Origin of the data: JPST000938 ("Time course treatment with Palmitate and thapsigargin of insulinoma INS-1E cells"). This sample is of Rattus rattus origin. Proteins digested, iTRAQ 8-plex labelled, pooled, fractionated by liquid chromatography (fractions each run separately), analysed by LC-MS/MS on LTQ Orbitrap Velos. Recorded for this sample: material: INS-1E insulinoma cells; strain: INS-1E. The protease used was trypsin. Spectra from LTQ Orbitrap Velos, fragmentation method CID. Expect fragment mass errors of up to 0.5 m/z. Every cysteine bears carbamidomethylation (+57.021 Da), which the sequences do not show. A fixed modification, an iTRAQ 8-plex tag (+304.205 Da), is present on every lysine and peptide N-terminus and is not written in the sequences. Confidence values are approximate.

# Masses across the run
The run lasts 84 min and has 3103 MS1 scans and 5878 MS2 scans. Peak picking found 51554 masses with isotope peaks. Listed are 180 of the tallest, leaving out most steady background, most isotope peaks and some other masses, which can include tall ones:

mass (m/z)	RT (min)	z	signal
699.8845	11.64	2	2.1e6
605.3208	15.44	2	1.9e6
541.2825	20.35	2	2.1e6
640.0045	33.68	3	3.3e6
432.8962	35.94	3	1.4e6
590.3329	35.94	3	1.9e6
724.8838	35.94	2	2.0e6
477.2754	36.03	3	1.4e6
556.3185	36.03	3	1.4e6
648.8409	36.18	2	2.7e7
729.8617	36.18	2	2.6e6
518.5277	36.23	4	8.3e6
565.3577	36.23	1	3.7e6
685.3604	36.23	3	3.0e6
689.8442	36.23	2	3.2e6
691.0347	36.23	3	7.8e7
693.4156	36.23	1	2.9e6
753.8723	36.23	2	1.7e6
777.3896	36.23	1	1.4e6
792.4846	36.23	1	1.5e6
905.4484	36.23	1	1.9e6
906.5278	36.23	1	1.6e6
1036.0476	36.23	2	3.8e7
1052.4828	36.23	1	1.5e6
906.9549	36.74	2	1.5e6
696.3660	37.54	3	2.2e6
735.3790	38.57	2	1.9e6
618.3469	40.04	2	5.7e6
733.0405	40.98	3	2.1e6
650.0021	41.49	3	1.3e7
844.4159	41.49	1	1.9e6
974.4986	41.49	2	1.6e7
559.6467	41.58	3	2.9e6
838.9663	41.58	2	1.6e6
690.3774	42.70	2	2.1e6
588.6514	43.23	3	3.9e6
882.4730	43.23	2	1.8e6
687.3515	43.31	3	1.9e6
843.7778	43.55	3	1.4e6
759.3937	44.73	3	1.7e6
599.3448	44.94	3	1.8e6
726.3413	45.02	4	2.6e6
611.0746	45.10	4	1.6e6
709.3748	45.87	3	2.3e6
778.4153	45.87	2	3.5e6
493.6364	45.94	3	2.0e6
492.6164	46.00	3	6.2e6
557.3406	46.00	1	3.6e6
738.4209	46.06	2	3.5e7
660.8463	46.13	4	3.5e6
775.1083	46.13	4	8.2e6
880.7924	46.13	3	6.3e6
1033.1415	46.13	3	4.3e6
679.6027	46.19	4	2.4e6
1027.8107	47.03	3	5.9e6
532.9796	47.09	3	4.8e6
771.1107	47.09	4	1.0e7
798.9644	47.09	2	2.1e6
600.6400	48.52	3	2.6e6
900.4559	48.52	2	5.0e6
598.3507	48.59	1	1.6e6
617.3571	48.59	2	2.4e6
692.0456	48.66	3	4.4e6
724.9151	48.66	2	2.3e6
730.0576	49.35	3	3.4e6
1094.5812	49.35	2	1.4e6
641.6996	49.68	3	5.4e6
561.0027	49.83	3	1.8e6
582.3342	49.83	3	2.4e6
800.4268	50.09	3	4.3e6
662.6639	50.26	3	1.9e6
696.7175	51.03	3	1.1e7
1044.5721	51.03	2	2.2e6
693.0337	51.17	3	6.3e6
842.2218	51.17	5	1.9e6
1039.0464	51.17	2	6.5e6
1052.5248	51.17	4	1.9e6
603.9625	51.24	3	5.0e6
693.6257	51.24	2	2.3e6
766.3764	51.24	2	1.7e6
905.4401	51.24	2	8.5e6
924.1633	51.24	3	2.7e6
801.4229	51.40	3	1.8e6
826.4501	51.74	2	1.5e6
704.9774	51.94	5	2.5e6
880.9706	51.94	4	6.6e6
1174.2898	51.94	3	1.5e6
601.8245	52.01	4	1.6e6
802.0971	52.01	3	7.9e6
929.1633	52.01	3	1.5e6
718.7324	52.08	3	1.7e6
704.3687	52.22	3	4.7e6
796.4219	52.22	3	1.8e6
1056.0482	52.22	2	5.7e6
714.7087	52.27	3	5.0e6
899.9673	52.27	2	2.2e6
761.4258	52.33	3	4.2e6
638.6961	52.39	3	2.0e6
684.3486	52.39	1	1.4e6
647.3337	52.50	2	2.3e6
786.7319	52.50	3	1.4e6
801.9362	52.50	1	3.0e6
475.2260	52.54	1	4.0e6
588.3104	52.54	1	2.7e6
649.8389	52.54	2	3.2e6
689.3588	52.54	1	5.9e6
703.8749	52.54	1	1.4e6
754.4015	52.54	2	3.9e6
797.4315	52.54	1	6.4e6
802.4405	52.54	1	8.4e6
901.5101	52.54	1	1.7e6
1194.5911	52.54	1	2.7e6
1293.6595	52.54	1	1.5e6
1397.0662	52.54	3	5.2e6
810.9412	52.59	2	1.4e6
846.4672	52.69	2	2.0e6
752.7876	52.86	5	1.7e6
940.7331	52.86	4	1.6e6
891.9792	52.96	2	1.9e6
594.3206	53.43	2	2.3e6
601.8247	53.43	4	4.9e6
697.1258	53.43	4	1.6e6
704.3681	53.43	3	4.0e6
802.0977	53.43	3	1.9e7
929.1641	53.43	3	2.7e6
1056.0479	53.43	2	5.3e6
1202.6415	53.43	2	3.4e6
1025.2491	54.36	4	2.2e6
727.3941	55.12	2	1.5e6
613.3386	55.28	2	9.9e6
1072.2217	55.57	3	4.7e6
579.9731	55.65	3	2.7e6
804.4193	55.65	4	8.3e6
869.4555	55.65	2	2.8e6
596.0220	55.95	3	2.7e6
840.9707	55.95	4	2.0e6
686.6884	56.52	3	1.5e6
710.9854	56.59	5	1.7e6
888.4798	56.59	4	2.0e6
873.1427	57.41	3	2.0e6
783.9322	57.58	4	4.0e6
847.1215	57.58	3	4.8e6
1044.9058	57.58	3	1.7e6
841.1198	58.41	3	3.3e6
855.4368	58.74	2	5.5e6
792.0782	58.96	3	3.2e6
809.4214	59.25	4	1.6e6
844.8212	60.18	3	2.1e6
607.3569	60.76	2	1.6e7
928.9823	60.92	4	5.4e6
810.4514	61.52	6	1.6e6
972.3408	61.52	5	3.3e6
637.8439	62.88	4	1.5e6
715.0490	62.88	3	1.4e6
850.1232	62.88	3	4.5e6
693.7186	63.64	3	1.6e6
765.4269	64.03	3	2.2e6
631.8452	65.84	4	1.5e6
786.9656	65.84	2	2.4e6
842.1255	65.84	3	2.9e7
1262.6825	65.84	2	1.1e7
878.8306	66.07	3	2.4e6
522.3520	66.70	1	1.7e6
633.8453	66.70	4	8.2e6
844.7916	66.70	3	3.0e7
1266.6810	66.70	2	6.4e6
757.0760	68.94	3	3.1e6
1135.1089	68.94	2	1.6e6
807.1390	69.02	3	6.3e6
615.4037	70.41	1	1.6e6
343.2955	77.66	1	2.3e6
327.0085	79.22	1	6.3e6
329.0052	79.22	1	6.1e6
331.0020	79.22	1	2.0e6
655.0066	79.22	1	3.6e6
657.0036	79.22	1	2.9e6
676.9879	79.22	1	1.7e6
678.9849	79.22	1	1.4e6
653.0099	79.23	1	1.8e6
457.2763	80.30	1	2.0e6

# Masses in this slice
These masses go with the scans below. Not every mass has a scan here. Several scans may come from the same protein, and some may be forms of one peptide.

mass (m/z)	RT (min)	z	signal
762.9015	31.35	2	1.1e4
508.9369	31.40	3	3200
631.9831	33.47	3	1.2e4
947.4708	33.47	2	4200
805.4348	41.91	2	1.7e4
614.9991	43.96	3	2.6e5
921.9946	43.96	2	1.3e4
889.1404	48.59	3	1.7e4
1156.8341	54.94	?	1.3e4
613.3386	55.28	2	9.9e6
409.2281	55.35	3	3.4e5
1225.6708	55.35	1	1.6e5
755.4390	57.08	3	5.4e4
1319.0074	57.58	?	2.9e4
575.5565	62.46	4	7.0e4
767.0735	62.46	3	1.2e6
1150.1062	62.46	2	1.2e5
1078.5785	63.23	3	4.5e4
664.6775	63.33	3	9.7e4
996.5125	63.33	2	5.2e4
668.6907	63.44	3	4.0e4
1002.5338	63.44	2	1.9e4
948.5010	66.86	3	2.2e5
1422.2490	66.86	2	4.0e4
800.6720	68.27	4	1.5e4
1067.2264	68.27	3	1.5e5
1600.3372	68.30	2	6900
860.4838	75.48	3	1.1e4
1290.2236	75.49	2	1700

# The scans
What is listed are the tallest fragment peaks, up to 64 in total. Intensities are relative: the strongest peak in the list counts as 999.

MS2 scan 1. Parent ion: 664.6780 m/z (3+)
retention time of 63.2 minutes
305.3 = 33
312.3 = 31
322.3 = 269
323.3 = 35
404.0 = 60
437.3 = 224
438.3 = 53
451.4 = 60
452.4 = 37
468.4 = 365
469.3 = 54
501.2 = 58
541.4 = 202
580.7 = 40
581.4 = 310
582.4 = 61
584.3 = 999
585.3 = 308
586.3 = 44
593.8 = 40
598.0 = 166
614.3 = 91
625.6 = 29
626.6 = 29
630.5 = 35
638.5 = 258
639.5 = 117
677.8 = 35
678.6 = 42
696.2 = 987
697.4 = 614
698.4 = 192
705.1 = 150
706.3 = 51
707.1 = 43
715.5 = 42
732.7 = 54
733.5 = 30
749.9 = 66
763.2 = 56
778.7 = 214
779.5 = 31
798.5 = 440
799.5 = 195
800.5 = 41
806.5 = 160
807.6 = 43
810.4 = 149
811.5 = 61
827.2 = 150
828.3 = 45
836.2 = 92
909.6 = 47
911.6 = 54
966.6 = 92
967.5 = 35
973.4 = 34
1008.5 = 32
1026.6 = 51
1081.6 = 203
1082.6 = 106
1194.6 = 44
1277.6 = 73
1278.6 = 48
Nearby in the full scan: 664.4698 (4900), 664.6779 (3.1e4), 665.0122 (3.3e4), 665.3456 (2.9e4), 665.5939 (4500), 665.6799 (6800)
Assignment: YLGPACDLTLFDFR
Confidence: 99%
Source protein: Methyl-CpG binding domain protein 1 (Cfap53, F1M6S6, Rattus norvegicus)
Fragment matches: y2-NH3 = 305.3, y2 = 322.3, y3 = 437.3, y3 M+1 = 438.3, b1 = 468.4, b1 M+1 = 469.3, b7++ = 541.4, b2 = 581.4, b2 M+1 = 582.4, y4 = 584.3, y4 M+1 = 585.3, y9++ = 593.8, b8++ = 598.0, b3 = 638.5, b3 M+1 = 639.5, y11++ = 677.8, b10-H2O++ = 696.2, b10++ = 705.1, y13++ = 763.2, b11++ = 778.7, y6 = 798.5, y6 M+1 = 799.5, b5 = 806.5, b5 M+1 = 807.6, b12-H2O++ = 827.2, b12++ = 836.2, b13++ = 909.6, y7 = 911.6, b6 = 966.6, b6 M+1 = 967.5, y8-H2O = 1008.5, y8 = 1026.6, b7 = 1081.6, b7 M+1 = 1082.6, b8 = 1194.6

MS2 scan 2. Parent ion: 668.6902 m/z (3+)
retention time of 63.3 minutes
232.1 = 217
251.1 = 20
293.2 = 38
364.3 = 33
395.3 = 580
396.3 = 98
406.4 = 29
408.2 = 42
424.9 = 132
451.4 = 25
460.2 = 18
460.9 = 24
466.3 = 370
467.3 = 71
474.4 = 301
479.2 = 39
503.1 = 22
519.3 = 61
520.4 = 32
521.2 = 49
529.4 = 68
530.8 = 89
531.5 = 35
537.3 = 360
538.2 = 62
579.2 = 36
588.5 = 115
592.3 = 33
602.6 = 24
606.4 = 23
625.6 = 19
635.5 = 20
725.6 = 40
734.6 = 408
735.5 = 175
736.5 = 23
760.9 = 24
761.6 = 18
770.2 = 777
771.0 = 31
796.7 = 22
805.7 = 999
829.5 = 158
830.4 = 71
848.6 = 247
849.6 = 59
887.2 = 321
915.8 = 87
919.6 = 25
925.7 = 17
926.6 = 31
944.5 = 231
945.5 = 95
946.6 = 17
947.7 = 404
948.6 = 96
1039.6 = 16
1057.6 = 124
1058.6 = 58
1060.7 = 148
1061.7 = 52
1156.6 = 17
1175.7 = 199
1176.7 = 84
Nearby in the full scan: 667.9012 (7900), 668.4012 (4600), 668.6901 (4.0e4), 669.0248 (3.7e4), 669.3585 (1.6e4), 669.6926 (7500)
Assignment: TLSELVLDYEAAYGR
Confidence: 99%
Source protein: Similar to RIKEN cDNA G630009D10 gene (Predicted) (Vash1, A6JE62, Rattus norvegicus)
Fragment matches: y2 = 232.1, y3 = 395.3, y3 M+1 = 396.3, b5++ = 424.9, y4 = 466.3, y4 M+1 = 467.3, b6++ = 474.4, y9++ = 529.4, b7++ = 530.8, y5 = 537.3, y5 M+1 = 538.2, b8++ or b3-H2O = 588.5, b3 = 606.4, y11++ = 635.5, b10-H2O++ = 725.6, b10++ = 734.6, b11++ = 770.2, b12-H2O++ = 796.7, b12++ = 805.7, y7 = 829.5, y7 M+1 = 830.4, b5 = 848.6, b5 M+1 = 849.6, b13++ = 887.2, b14++ = 915.8, y8 = 944.5, y8 M+1 = 945.5, b6 = 947.7, b6 M+1 = 948.6, y9 = 1057.6, y9 M+1 = 1058.6, b7 = 1060.7, b7 M+1 = 1061.7, y10 = 1156.6, b8 = 1175.7, b8 M+1 = 1176.7

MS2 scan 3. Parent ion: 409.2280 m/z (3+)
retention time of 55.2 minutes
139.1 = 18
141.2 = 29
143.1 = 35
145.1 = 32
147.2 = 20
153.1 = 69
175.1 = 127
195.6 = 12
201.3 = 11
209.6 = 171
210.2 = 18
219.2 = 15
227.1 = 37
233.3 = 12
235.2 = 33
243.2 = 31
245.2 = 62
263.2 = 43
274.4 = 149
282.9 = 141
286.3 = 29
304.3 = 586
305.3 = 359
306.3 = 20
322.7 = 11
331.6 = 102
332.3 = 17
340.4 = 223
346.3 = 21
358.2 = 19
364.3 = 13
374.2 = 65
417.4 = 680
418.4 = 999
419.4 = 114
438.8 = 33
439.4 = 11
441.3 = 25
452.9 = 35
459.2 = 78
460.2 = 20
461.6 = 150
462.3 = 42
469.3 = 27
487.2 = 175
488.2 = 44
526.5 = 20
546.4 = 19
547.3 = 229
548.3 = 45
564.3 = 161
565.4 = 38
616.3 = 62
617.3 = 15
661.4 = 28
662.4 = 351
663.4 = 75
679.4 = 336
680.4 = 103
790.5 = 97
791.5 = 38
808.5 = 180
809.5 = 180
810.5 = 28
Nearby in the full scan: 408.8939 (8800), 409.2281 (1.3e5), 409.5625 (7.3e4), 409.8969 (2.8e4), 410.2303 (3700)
Assignment: IEDFLER
Confidence: 99%
Source protein: Small ribosomal subunit protein uS4 (Rps9, P29314, Rattus norvegicus)
Fragment matches: y1 = 175.1, y4++ = 282.9, y2-H2O = 286.3, y2 = 304.3, y5++ = 340.4, y3 = 417.4, b1 = 418.4, b1 M+1 = 419.4, b5-H2O++ = 452.9, b5++ = 461.6, b2 or y4-NH3 = 547.3, y4 = 564.3, y4 M+1 = 565.4, y5-H2O = 661.4, b3 = 662.4, b3 M+1 = 663.4, y5 = 679.4, y5 M+1 = 680.4, y6-H2O = 790.5, y6 = 808.5, b4 = 809.5, b4 M+1 = 810.5

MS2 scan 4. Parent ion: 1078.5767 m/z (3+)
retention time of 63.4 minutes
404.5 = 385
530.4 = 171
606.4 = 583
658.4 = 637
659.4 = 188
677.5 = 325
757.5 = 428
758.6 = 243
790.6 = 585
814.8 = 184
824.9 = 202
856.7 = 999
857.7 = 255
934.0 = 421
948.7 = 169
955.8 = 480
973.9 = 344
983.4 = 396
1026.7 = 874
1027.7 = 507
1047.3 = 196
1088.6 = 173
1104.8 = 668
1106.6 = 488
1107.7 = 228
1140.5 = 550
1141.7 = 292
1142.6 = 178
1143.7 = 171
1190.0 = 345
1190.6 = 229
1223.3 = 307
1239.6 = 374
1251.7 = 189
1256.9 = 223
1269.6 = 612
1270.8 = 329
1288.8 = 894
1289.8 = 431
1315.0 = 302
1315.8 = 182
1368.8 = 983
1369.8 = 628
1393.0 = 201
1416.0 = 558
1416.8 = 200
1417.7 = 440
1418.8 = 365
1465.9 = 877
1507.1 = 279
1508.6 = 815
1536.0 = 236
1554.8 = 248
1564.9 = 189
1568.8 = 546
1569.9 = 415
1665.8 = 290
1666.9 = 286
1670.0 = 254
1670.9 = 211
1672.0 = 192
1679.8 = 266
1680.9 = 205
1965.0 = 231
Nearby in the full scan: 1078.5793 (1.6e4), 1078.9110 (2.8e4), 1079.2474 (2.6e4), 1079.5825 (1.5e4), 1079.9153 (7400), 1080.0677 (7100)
Assignment: SITDNISYGLPTVPFEM[Oxidation]VVEAAQK
Confidence: 50%
Source protein: ABC-type oligopeptide transporter ABCB9 (Abcb9, Q9QYJ4, Rattus norvegicus), if the peptide is right
Fragment matches: b3 = 606.4, y14++ = 934.0, b6 = 948.7, b15++ = 955.8, y21++ = 1315.0, b10 = 1368.8, b10 M+1 = 1369.8, b11 = 1465.9, y11 = 1568.8, y11 M+1 = 1569.9, b13 = 1665.8, b13 M+1 = 1666.9

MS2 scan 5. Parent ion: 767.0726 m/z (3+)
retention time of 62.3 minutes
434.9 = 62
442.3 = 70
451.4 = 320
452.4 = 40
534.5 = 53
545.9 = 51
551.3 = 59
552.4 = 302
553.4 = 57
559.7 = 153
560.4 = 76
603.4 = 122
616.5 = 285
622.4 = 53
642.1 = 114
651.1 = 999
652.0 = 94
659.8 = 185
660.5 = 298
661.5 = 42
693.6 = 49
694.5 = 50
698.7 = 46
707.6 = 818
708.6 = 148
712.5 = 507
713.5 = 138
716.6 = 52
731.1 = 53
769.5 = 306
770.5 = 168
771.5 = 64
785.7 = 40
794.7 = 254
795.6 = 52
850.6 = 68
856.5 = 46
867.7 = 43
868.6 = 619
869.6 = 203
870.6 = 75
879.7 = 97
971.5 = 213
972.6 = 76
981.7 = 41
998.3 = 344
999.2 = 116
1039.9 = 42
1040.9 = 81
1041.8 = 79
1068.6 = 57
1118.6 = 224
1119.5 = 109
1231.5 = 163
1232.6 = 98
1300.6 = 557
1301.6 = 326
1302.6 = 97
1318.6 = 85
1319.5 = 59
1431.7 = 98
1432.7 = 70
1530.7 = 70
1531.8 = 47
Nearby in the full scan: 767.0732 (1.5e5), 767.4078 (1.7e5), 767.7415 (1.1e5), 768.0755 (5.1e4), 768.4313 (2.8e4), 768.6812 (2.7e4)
Assignment: TTDFSDFLSIVGCTK
Confidence: 99%
Source protein: Cysteine and histidine-rich domain-containing protein 1 (Chordc1, D4A4T9, Rattus norvegicus)
Fragment matches: y5++ = 434.9, y1 = 451.4, y1 M+1 = 452.4, y2-H2O = 534.5, y2 = 552.4, y2 M+1 = 553.4, b7++ = 559.7, b8++ = 616.5, b3 = 622.4, b9-H2O++ = 651.1, b9++ = 659.8, y3-H2O = 694.5, b10-H2O++ = 707.6, y3 = 712.5, y3 M+1 = 713.5, b10++ = 716.6, y4 = 769.5, y4 M+1 = 770.5, b12-H2O++ = 785.7, b12++ = 794.7, y5-H2O = 850.6, b5 = 856.5, y5 = 868.6, y5 M+1 = 869.6, b6 = 971.5, b6 M+1 = 972.6, y6 = 981.7, y7 = 1068.6, b7 = 1118.6, b7 M+1 = 1119.5, b8 = 1231.5, b8 M+1 = 1232.6, b9 = 1318.6, b9 M+1 = 1319.5, b10 = 1431.7, b10 M+1 = 1432.7

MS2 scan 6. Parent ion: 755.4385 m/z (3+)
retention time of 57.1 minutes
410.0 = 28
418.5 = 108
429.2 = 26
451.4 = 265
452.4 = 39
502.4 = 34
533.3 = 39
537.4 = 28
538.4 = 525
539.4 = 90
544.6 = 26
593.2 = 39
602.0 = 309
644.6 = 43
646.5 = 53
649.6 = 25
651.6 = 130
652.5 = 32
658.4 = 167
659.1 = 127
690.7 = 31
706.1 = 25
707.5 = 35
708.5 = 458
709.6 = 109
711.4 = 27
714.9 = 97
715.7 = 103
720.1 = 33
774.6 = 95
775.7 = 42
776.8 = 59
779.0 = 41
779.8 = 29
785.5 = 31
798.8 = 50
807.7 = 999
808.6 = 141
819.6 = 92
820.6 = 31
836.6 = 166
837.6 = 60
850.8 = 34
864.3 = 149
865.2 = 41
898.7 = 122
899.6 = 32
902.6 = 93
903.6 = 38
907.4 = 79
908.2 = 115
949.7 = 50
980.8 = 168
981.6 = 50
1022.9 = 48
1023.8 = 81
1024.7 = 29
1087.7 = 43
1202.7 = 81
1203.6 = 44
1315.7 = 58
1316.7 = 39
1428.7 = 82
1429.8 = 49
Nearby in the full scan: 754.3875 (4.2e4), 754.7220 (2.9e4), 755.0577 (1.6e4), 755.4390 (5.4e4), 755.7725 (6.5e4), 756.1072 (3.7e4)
Assignment: LDLQQGQDLLQGLSK
Confidence: 99%
Source protein: RNA helicase (Mov10, A6K3P8, Rattus norvegicus)
Fragment matches: b1 = 418.5, y1 = 451.4, y1 M+1 = 452.4, b2 = 533.3, y2 = 538.4, y2 M+1 = 539.4, b7++ = 544.6, b8++ = 602.0, b3 = 646.5, y3 = 651.6, y3 M+1 = 652.5, b9++ = 658.4, b10-H2O++ = 706.1, y4 = 708.5, y4 M+1 = 709.6, b10++ = 714.9, b4 = 774.6, b4 M+1 = 775.7, b11++ = 779.0, b12++ = 807.7, y5-NH3 = 819.6, y5-NH3 M+1 = 820.6, y5 = 836.6, y5 M+1 = 837.6, b13++ = 864.3, b14-H2O++ = 898.7, b5 = 902.6, b5 M+1 = 903.6, y6 = 949.7, b7 = 1087.7, b8 = 1202.7, b8 M+1 = 1203.6, b9 = 1315.7, b9 M+1 = 1316.7

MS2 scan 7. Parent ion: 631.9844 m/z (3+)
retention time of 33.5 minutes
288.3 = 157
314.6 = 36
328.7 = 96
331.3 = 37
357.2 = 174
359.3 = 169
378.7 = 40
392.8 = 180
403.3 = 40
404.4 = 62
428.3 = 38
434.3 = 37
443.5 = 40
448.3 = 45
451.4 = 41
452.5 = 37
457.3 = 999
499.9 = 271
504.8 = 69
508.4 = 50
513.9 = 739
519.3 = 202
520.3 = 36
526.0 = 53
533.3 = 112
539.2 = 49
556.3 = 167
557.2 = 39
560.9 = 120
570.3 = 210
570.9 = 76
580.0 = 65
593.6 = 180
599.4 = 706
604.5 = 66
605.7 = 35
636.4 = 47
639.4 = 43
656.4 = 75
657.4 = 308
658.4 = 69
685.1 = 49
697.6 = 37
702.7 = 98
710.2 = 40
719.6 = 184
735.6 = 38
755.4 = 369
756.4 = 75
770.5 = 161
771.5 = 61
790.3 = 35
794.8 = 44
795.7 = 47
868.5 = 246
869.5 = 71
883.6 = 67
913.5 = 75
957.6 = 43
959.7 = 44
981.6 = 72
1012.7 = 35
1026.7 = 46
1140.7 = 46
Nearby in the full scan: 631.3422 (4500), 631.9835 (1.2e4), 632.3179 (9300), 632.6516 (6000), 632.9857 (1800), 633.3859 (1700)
Assignment: VDHGAEIITQS[Phospho]PSR
Confidence: 95%
Source protein: Microtubule-associated protein 2 (Map2, P15146, Rattus norvegicus)
Fragment matches: b3++ = 328.7, b4++ = 357.2, y3 = 359.3, b5++ = 392.8, b1 = 404.4, y4-H3PO4 = 428.3, b6++ = 457.3, b7++ = 513.9, b2 = 519.3, b2 M+1 = 520.3, y5-H3PO4 or y9++ = 556.3, b8++ = 570.3, prec-H3PO4+++ = 599.4, y5-H2O = 636.4, b3 = 656.4, y6-H3PO4 = 657.4, y6-H3PO4 M+1 = 658.4, b10++ = 685.1, b11-H3PO4++ = 719.6, y6 = 755.4, y6 M+1 = 756.4, y7-H3PO4 = 770.5, y7-H3PO4 M+1 = 771.5, y7 = 868.5, y7 M+1 = 869.5, y8-H3PO4 = 883.6, b6 = 913.5, y8 = 981.6, y9-H3PO4 = 1012.7, b7 = 1026.7, y11-H3PO4 = 1140.7

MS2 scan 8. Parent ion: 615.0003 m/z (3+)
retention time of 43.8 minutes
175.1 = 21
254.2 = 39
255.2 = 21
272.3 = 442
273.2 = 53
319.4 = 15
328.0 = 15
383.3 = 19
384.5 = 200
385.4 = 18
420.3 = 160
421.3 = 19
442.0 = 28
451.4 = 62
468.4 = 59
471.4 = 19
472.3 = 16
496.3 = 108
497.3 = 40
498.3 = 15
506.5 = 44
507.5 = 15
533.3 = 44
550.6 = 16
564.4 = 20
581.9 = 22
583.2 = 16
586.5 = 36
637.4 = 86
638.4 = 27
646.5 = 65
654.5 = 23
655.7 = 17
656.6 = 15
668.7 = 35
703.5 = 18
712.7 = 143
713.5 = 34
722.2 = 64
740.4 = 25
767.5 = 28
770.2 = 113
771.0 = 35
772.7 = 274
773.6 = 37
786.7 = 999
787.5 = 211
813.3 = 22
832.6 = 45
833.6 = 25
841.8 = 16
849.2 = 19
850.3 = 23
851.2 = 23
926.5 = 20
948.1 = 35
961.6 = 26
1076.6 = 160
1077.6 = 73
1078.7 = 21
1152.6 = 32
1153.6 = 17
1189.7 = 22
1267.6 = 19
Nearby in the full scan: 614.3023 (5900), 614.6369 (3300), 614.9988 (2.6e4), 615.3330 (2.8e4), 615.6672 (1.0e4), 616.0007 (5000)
Assignment: DLLGEEDIPREPR
Confidence: 99%
Source protein: Disks large homolog 4 (Dlg4, P31016, Rattus norvegicus)
Fragment matches: y1 = 175.1, y2-H2O = 254.2, y2 = 272.3, y6++ = 384.5, b1 = 420.3, b1 M+1 = 421.3, y7++ = 442.0, y8++ = 506.5, b2 = 533.3, b8-H2O++ = 586.5, y5-NH3 = 637.4, y5-NH3 M+1 = 638.4, b3 = 646.5, y5 = 654.5, b4 = 703.5, y12++ = 712.7, b10++ = 722.2, y6 = 767.5, b11++ = 786.7, b5 = 832.6, b5 M+1 = 833.6, b6 = 961.6, b7 = 1076.6, b7 M+1 = 1077.6, b8 = 1189.7

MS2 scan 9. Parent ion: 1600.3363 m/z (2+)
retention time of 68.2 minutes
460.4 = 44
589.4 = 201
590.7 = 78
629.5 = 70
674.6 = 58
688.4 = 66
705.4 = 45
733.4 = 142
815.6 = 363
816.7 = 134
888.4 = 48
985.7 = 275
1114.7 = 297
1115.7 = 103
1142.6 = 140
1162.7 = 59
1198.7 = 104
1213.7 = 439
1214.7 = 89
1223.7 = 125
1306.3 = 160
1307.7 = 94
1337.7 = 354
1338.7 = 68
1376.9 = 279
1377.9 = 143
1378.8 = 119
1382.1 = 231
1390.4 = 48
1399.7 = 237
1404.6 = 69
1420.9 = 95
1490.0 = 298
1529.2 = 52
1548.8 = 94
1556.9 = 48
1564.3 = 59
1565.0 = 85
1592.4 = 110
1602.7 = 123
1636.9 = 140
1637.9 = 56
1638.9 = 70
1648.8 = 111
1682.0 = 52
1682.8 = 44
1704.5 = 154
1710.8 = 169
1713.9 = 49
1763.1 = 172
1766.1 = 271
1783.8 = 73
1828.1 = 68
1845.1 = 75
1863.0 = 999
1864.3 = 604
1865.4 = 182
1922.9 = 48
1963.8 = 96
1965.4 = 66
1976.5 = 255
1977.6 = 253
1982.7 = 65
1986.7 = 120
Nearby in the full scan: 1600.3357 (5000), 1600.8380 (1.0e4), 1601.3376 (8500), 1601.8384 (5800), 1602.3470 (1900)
Assignment: VPYPVFESNPEFLYVEGLPEGIPFR
Confidence: 90%
Source protein: General transcription factor II-I (Gtf2i, Q5U2Y1, Rattus norvegicus)
Fragment matches: y5 = 589.4, a4 = 733.4, y7 = 815.6, y7 M+1 = 816.7, y9 = 985.7, y10 = 1114.7, y10 M+1 = 1115.7, y11 = 1213.7, y11 M+1 = 1214.7, b8 = 1223.7, b9 = 1337.7, b9 M+1 = 1338.7, y12 = 1376.9, y12 M+1 = 1377.9, y13 = 1490.0, y14 = 1636.9, y14 M+1 = 1637.9, b12 = 1710.8, y15 = 1766.1, y16-H2O = 1845.1, y16 = 1863.0

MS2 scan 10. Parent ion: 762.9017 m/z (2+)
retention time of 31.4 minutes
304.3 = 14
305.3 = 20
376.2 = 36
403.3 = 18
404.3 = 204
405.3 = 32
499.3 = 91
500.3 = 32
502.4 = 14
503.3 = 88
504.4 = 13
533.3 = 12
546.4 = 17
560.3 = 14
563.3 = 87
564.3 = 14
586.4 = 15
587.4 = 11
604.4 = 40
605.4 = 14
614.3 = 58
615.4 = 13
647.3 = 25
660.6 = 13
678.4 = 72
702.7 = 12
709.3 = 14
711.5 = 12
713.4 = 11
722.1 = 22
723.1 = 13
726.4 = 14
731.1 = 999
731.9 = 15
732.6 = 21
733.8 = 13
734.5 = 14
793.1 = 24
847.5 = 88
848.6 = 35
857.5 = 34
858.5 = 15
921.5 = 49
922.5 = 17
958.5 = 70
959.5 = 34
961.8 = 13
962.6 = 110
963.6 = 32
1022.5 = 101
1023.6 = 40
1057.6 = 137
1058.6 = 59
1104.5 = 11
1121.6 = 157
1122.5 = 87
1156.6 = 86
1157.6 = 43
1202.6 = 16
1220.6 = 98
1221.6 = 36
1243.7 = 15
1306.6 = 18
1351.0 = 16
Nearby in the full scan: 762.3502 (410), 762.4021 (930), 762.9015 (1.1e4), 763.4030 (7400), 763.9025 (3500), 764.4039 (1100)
Assignment: VVTGADDM[Oxidation]QIR
Confidence: 99%
Source protein: Coatomer subunit beta' (Copb2, O35142, Rattus norvegicus)
Fragment matches: a1 = 376.2, b1 = 404.3, b1 M+1 = 405.3, b2 = 503.3, b2 M+1 = 504.4, y4 = 563.3, y4 M+1 = 564.3, b3 = 604.4, b3 M+1 = 605.4, y5 = 678.4, b5 = 732.6, b6 = 847.5, b6 M+1 = 848.6, y8 = 921.5, y8 M+1 = 922.5, b7 = 962.6, b7 M+1 = 963.6, y9 = 1022.5, y9 M+1 = 1023.6, y10 = 1121.6, y10 M+1 = 1122.5, b9-NH3 = 1220.6, b9-NH3 M+1 = 1221.6

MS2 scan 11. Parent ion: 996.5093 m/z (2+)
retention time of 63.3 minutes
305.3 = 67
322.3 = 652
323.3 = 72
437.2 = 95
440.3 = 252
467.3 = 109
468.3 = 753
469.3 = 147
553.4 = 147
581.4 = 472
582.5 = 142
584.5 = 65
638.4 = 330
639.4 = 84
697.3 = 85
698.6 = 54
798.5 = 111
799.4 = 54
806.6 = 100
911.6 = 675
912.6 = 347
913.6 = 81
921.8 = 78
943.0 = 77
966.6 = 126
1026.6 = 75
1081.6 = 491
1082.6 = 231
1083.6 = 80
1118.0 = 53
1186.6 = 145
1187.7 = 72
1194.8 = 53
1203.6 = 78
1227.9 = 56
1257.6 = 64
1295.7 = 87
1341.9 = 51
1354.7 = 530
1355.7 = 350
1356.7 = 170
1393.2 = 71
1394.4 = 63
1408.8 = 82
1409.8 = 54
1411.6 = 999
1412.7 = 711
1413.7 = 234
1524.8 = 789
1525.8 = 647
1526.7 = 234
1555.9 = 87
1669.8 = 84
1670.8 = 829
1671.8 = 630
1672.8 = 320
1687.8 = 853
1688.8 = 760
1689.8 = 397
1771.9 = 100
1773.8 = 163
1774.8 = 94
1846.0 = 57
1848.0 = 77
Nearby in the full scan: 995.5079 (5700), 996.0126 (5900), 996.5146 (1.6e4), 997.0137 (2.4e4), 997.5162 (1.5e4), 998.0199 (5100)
Same neutral mass as scan 1, in a different charge state and at about the same time. Recurring here: scan 1's b7, b8, y2, y3, y4, y6, y7 and y8.
Assignment: YLGPACDLTLFDFR
Confidence: 99%
Source protein: Methyl-CpG binding domain protein 1 (Cfap53, F1M6S6, Rattus norvegicus)
Fragment matches: y2-NH3 = 305.3, y2 = 322.3, y3 = 437.2, a1 = 440.3, b1 = 468.3, b1 M+1 = 469.3, a2 = 553.4, b2 = 581.4, b2 M+1 = 582.5, y4 = 584.5, b3 = 638.4, b3 M+1 = 639.4, y5 = 697.3, y6 = 798.5, y6 M+1 = 799.4, b5 = 806.6, y7 = 911.6, y7 M+1 = 912.6, b6 = 966.6, y8 = 1026.6, b7 = 1081.6, b7 M+1 = 1082.6, y9 = 1186.6, y9 M+1 = 1187.7, b8 = 1194.8, y10 = 1257.6, b9 = 1295.7, y11 = 1354.7, y11 M+1 = 1355.7, b10 = 1408.8, b10 M+1 = 1409.8, y12 = 1411.6, y12 M+1 = 1412.7, y13 = 1524.8, y13 M+1 = 1525.8, b11 = 1555.9, b12 = 1670.8, b12 M+1 = 1671.8

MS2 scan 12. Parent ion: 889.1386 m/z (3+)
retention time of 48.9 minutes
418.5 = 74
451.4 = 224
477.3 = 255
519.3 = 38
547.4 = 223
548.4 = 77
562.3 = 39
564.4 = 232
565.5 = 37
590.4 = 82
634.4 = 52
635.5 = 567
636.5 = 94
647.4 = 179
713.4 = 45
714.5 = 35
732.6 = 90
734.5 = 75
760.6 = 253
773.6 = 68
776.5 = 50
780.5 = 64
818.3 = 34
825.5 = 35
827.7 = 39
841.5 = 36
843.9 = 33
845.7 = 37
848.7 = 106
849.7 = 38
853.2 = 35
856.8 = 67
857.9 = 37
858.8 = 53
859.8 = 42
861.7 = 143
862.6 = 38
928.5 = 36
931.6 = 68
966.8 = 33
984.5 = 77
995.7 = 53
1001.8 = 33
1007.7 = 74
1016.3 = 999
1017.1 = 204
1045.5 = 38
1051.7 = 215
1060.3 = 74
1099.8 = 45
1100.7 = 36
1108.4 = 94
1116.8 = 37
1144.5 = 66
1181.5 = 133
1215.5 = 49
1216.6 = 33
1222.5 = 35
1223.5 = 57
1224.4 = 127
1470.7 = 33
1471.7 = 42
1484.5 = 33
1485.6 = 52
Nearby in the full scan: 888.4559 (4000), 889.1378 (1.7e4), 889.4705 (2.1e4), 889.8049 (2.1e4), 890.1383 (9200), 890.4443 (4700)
Assignment: LEPENPPPYEEAM[Oxidation]NVALK
Confidence: 99%
Source protein: Reticulon-4 (Rtn4, Q9JK11, Rattus norvegicus)
Fragment matches: b1 = 418.5, y1 = 451.4, a2 = 519.3, b2 = 547.4, b2 M+1 = 548.4, y2 = 564.4, y2 M+1 = 565.5, y3 = 635.5, y3 M+1 = 636.5, y4 = 734.5, b4 = 773.6, y12++ = 841.5, y5 = 848.7, y5 M+1 = 849.7, b6 = 984.5, y6 = 995.7, b15++ = 1016.3, b16++ = 1051.7, y16++ = 1060.3, b17++ = 1108.4

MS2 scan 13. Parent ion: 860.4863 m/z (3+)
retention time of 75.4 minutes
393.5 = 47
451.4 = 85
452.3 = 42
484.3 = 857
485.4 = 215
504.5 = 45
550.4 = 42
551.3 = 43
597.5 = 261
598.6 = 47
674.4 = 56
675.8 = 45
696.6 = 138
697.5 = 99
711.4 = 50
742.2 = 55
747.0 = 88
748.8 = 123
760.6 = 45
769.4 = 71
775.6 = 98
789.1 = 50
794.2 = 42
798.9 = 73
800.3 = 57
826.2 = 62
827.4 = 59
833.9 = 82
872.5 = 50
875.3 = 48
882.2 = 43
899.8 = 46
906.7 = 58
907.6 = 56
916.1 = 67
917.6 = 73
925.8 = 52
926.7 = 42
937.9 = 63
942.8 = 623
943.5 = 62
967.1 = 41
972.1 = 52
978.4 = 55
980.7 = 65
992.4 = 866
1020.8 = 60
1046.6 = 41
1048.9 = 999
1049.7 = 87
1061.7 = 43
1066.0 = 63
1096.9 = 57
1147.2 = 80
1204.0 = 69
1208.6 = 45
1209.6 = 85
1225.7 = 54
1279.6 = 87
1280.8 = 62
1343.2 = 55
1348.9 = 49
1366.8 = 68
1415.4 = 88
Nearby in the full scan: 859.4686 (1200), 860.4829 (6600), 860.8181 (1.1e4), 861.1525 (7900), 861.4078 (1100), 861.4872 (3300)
Assignment: VGQYEVDLASFEQLVLPVLR
Confidence: 90%
Source protein: Nucleoside-triphosphatase, cancer-related (Ntpcr, A0A8I6GIM3, Rattus norvegicus)
Fragment matches: y4 = 484.3, y4 M+1 = 485.4, y5 = 597.5, y5 M+1 = 598.6, y6 = 696.6, y8 = 937.9, b14++ = 942.8, b6 = 980.7, b15++ = 992.4, b16++ = 1048.9, b8 = 1208.6, b9 = 1279.6, b10 = 1366.8

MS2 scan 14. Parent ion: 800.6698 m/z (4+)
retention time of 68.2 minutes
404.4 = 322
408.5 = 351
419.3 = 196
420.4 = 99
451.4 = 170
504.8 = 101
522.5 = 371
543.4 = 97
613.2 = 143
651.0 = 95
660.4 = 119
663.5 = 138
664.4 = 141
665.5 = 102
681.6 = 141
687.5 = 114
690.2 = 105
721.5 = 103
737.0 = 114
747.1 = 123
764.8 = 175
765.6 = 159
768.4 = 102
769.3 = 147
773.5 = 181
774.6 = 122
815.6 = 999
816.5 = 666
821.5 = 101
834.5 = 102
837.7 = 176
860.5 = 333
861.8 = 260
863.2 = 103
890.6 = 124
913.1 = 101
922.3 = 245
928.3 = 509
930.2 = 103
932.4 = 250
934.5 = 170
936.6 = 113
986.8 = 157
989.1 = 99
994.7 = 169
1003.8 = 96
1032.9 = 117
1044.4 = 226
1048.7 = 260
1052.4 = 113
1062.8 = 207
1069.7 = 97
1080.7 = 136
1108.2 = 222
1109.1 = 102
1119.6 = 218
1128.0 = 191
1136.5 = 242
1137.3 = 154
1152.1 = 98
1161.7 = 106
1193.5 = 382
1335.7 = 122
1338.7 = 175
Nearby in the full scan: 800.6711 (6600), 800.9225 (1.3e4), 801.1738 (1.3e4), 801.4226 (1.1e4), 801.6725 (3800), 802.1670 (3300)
Assignment: VPYPVFESNPEFLYVEGLPEGIPFR
Confidence: 90%
Source protein: General transcription factor II-I (Gtf2i, Q5U2Y1, Rattus norvegicus)
Fragment matches: b1 = 404.4, y7++ = 408.5, y3 = 419.3, b3 = 664.4, y7 = 815.6, y7 M+1 = 816.5, b5 = 860.5, y8 = 928.3, y16++ = 932.4, y17++ = 989.1, y18++ = 1032.9, b16++ = 1108.2, b7 or b17++ = 1136.5, b18++ = 1193.5

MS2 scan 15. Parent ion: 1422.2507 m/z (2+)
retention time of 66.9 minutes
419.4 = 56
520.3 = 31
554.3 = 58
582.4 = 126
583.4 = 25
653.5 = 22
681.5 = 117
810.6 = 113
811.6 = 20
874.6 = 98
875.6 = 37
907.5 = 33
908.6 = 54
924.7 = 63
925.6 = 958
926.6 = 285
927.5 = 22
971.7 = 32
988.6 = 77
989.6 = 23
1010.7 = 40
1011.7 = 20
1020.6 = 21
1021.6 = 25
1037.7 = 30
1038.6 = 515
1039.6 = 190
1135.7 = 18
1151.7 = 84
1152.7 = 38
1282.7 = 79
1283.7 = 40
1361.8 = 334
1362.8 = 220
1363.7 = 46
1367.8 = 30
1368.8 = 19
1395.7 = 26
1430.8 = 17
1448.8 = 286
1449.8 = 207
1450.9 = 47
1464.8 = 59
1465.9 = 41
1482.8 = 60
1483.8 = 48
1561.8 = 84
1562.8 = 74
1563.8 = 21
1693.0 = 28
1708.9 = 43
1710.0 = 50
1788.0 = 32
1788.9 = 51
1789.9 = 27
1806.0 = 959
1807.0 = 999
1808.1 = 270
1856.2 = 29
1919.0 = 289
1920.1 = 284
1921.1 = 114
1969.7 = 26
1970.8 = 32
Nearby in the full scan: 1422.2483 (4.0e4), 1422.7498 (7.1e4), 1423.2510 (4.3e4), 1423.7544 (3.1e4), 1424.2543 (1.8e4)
Assignment: NYVEDIPFLSPIYNPQEVFVR
Confidence: 99%
Source protein: Lysophosphatidic acid phosphatase type 6 (Acp6, F6Q1U6, Rattus norvegicus)
Fragment matches: b1 = 419.4, y4 = 520.3, a2 = 554.3, b2 = 582.4, b2 M+1 = 583.4, a3 = 653.5, b3 = 681.5, b4 = 810.6, b4 M+1 = 811.6, y7 = 874.6, y7 M+1 = 875.6, b5-H2O = 907.5, b5-NH3 = 908.6, b5 = 925.6, b5 M+1 = 926.6, y8-NH3 = 971.7, y8 = 988.6, y8 M+1 = 989.6, a6 = 1010.7, b6-H2O = 1020.6, b6-NH3 = 1021.6, b6 = 1038.6, b6 M+1 = 1039.6, b7 = 1135.7, y9 = 1151.7, y9 M+1 = 1152.7, b8 = 1282.7, b8 M+1 = 1283.7, y11 = 1361.8, y11 M+1 = 1362.8, a9 = 1367.8, b9 = 1395.7, y12-H2O = 1430.8, y12 = 1448.8, y12 M+1 = 1449.8, b10-H2O = 1464.8, b10 = 1482.8, b10 M+1 = 1483.8, y13 = 1561.8, b12 = 1693.0, y14 = 1708.9, y14 M+1 = 1710.0, y15-H2O = 1788.0, y15-NH3 = 1788.9, y15-NH3 M+1 = 1789.9, y15 = 1806.0, y15 M+1 = 1807.0, b13 = 1856.2, y16 = 1919.0, y16 M+1 = 1920.1

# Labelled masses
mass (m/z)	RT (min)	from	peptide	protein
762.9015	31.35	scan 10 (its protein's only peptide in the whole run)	VVTGADDM[Oxidation]QIR	Copb2 (rests on one peptide)
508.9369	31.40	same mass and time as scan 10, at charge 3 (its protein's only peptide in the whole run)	VVTGADDM[Oxidation]QIR	Copb2 (rests on one peptide)
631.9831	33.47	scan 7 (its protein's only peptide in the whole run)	VDHGAEIITQS[Phospho]PSR	Map2 (rests on one peptide)
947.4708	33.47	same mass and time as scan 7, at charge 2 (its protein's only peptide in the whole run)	VDHGAEIITQS[Phospho]PSR	Map2 (rests on one peptide)
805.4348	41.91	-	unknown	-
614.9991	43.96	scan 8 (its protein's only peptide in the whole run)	DLLGEEDIPREPR	Dlg4 (rests on one peptide)
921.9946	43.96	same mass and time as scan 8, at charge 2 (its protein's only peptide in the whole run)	DLLGEEDIPREPR	Dlg4 (rests on one peptide)
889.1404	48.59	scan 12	LEPENPPPYEEAM[Oxidation]NVALK	Rtn4
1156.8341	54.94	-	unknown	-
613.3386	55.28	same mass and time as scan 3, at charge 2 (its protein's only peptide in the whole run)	IEDFLER	Rps9 (rests on one peptide)
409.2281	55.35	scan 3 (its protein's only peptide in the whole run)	IEDFLER	Rps9 (rests on one peptide)
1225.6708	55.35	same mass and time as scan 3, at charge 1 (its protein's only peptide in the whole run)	IEDFLER	Rps9 (rests on one peptide)
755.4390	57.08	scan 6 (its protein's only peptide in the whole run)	LDLQQGQDLLQGLSK	Mov10 (rests on one peptide)
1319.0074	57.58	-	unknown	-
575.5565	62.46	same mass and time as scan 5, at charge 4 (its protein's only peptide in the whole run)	TTDFSDFLSIVGCTK	Chordc1 (rests on one peptide)
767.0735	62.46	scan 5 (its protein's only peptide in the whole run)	TTDFSDFLSIVGCTK	Chordc1 (rests on one peptide)
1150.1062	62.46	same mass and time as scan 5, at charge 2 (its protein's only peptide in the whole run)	TTDFSDFLSIVGCTK	Chordc1 (rests on one peptide)
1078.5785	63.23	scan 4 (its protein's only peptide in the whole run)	SITDNISYGLPTVPFEM[Oxidation]VVEAAQK (uncertain)	Abcb9, if the peptide is right (rests on one peptide)
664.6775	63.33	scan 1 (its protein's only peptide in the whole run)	YLGPACDLTLFDFR	Cfap53 (rests on one peptide)
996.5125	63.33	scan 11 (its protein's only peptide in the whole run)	YLGPACDLTLFDFR	Cfap53 (rests on one peptide)
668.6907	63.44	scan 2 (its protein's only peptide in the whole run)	TLSELVLDYEAAYGR	Vash1 (rests on one peptide)
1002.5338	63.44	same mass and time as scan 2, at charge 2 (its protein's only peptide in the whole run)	TLSELVLDYEAAYGR	Vash1 (rests on one peptide)
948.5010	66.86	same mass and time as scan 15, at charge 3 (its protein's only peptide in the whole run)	NYVEDIPFLSPIYNPQEVFVR	Acp6 (rests on one peptide)
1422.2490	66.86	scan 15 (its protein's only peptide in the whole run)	NYVEDIPFLSPIYNPQEVFVR	Acp6 (rests on one peptide)
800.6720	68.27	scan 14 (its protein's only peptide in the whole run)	VPYPVFESNPEFLYVEGLPEGIPFR	Gtf2i (rests on one peptide)
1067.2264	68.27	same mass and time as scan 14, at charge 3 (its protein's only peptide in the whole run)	VPYPVFESNPEFLYVEGLPEGIPFR	Gtf2i (rests on one peptide)
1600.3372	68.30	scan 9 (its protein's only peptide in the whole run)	VPYPVFESNPEFLYVEGLPEGIPFR	Gtf2i (rests on one peptide)
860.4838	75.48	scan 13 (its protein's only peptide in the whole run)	VGQYEVDLASFEQLVLPVLR	Ntpcr (rests on one peptide)
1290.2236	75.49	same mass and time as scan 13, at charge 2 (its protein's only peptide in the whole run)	VGQYEVDLASFEQLVLPVLR	Ntpcr (rests on one peptide)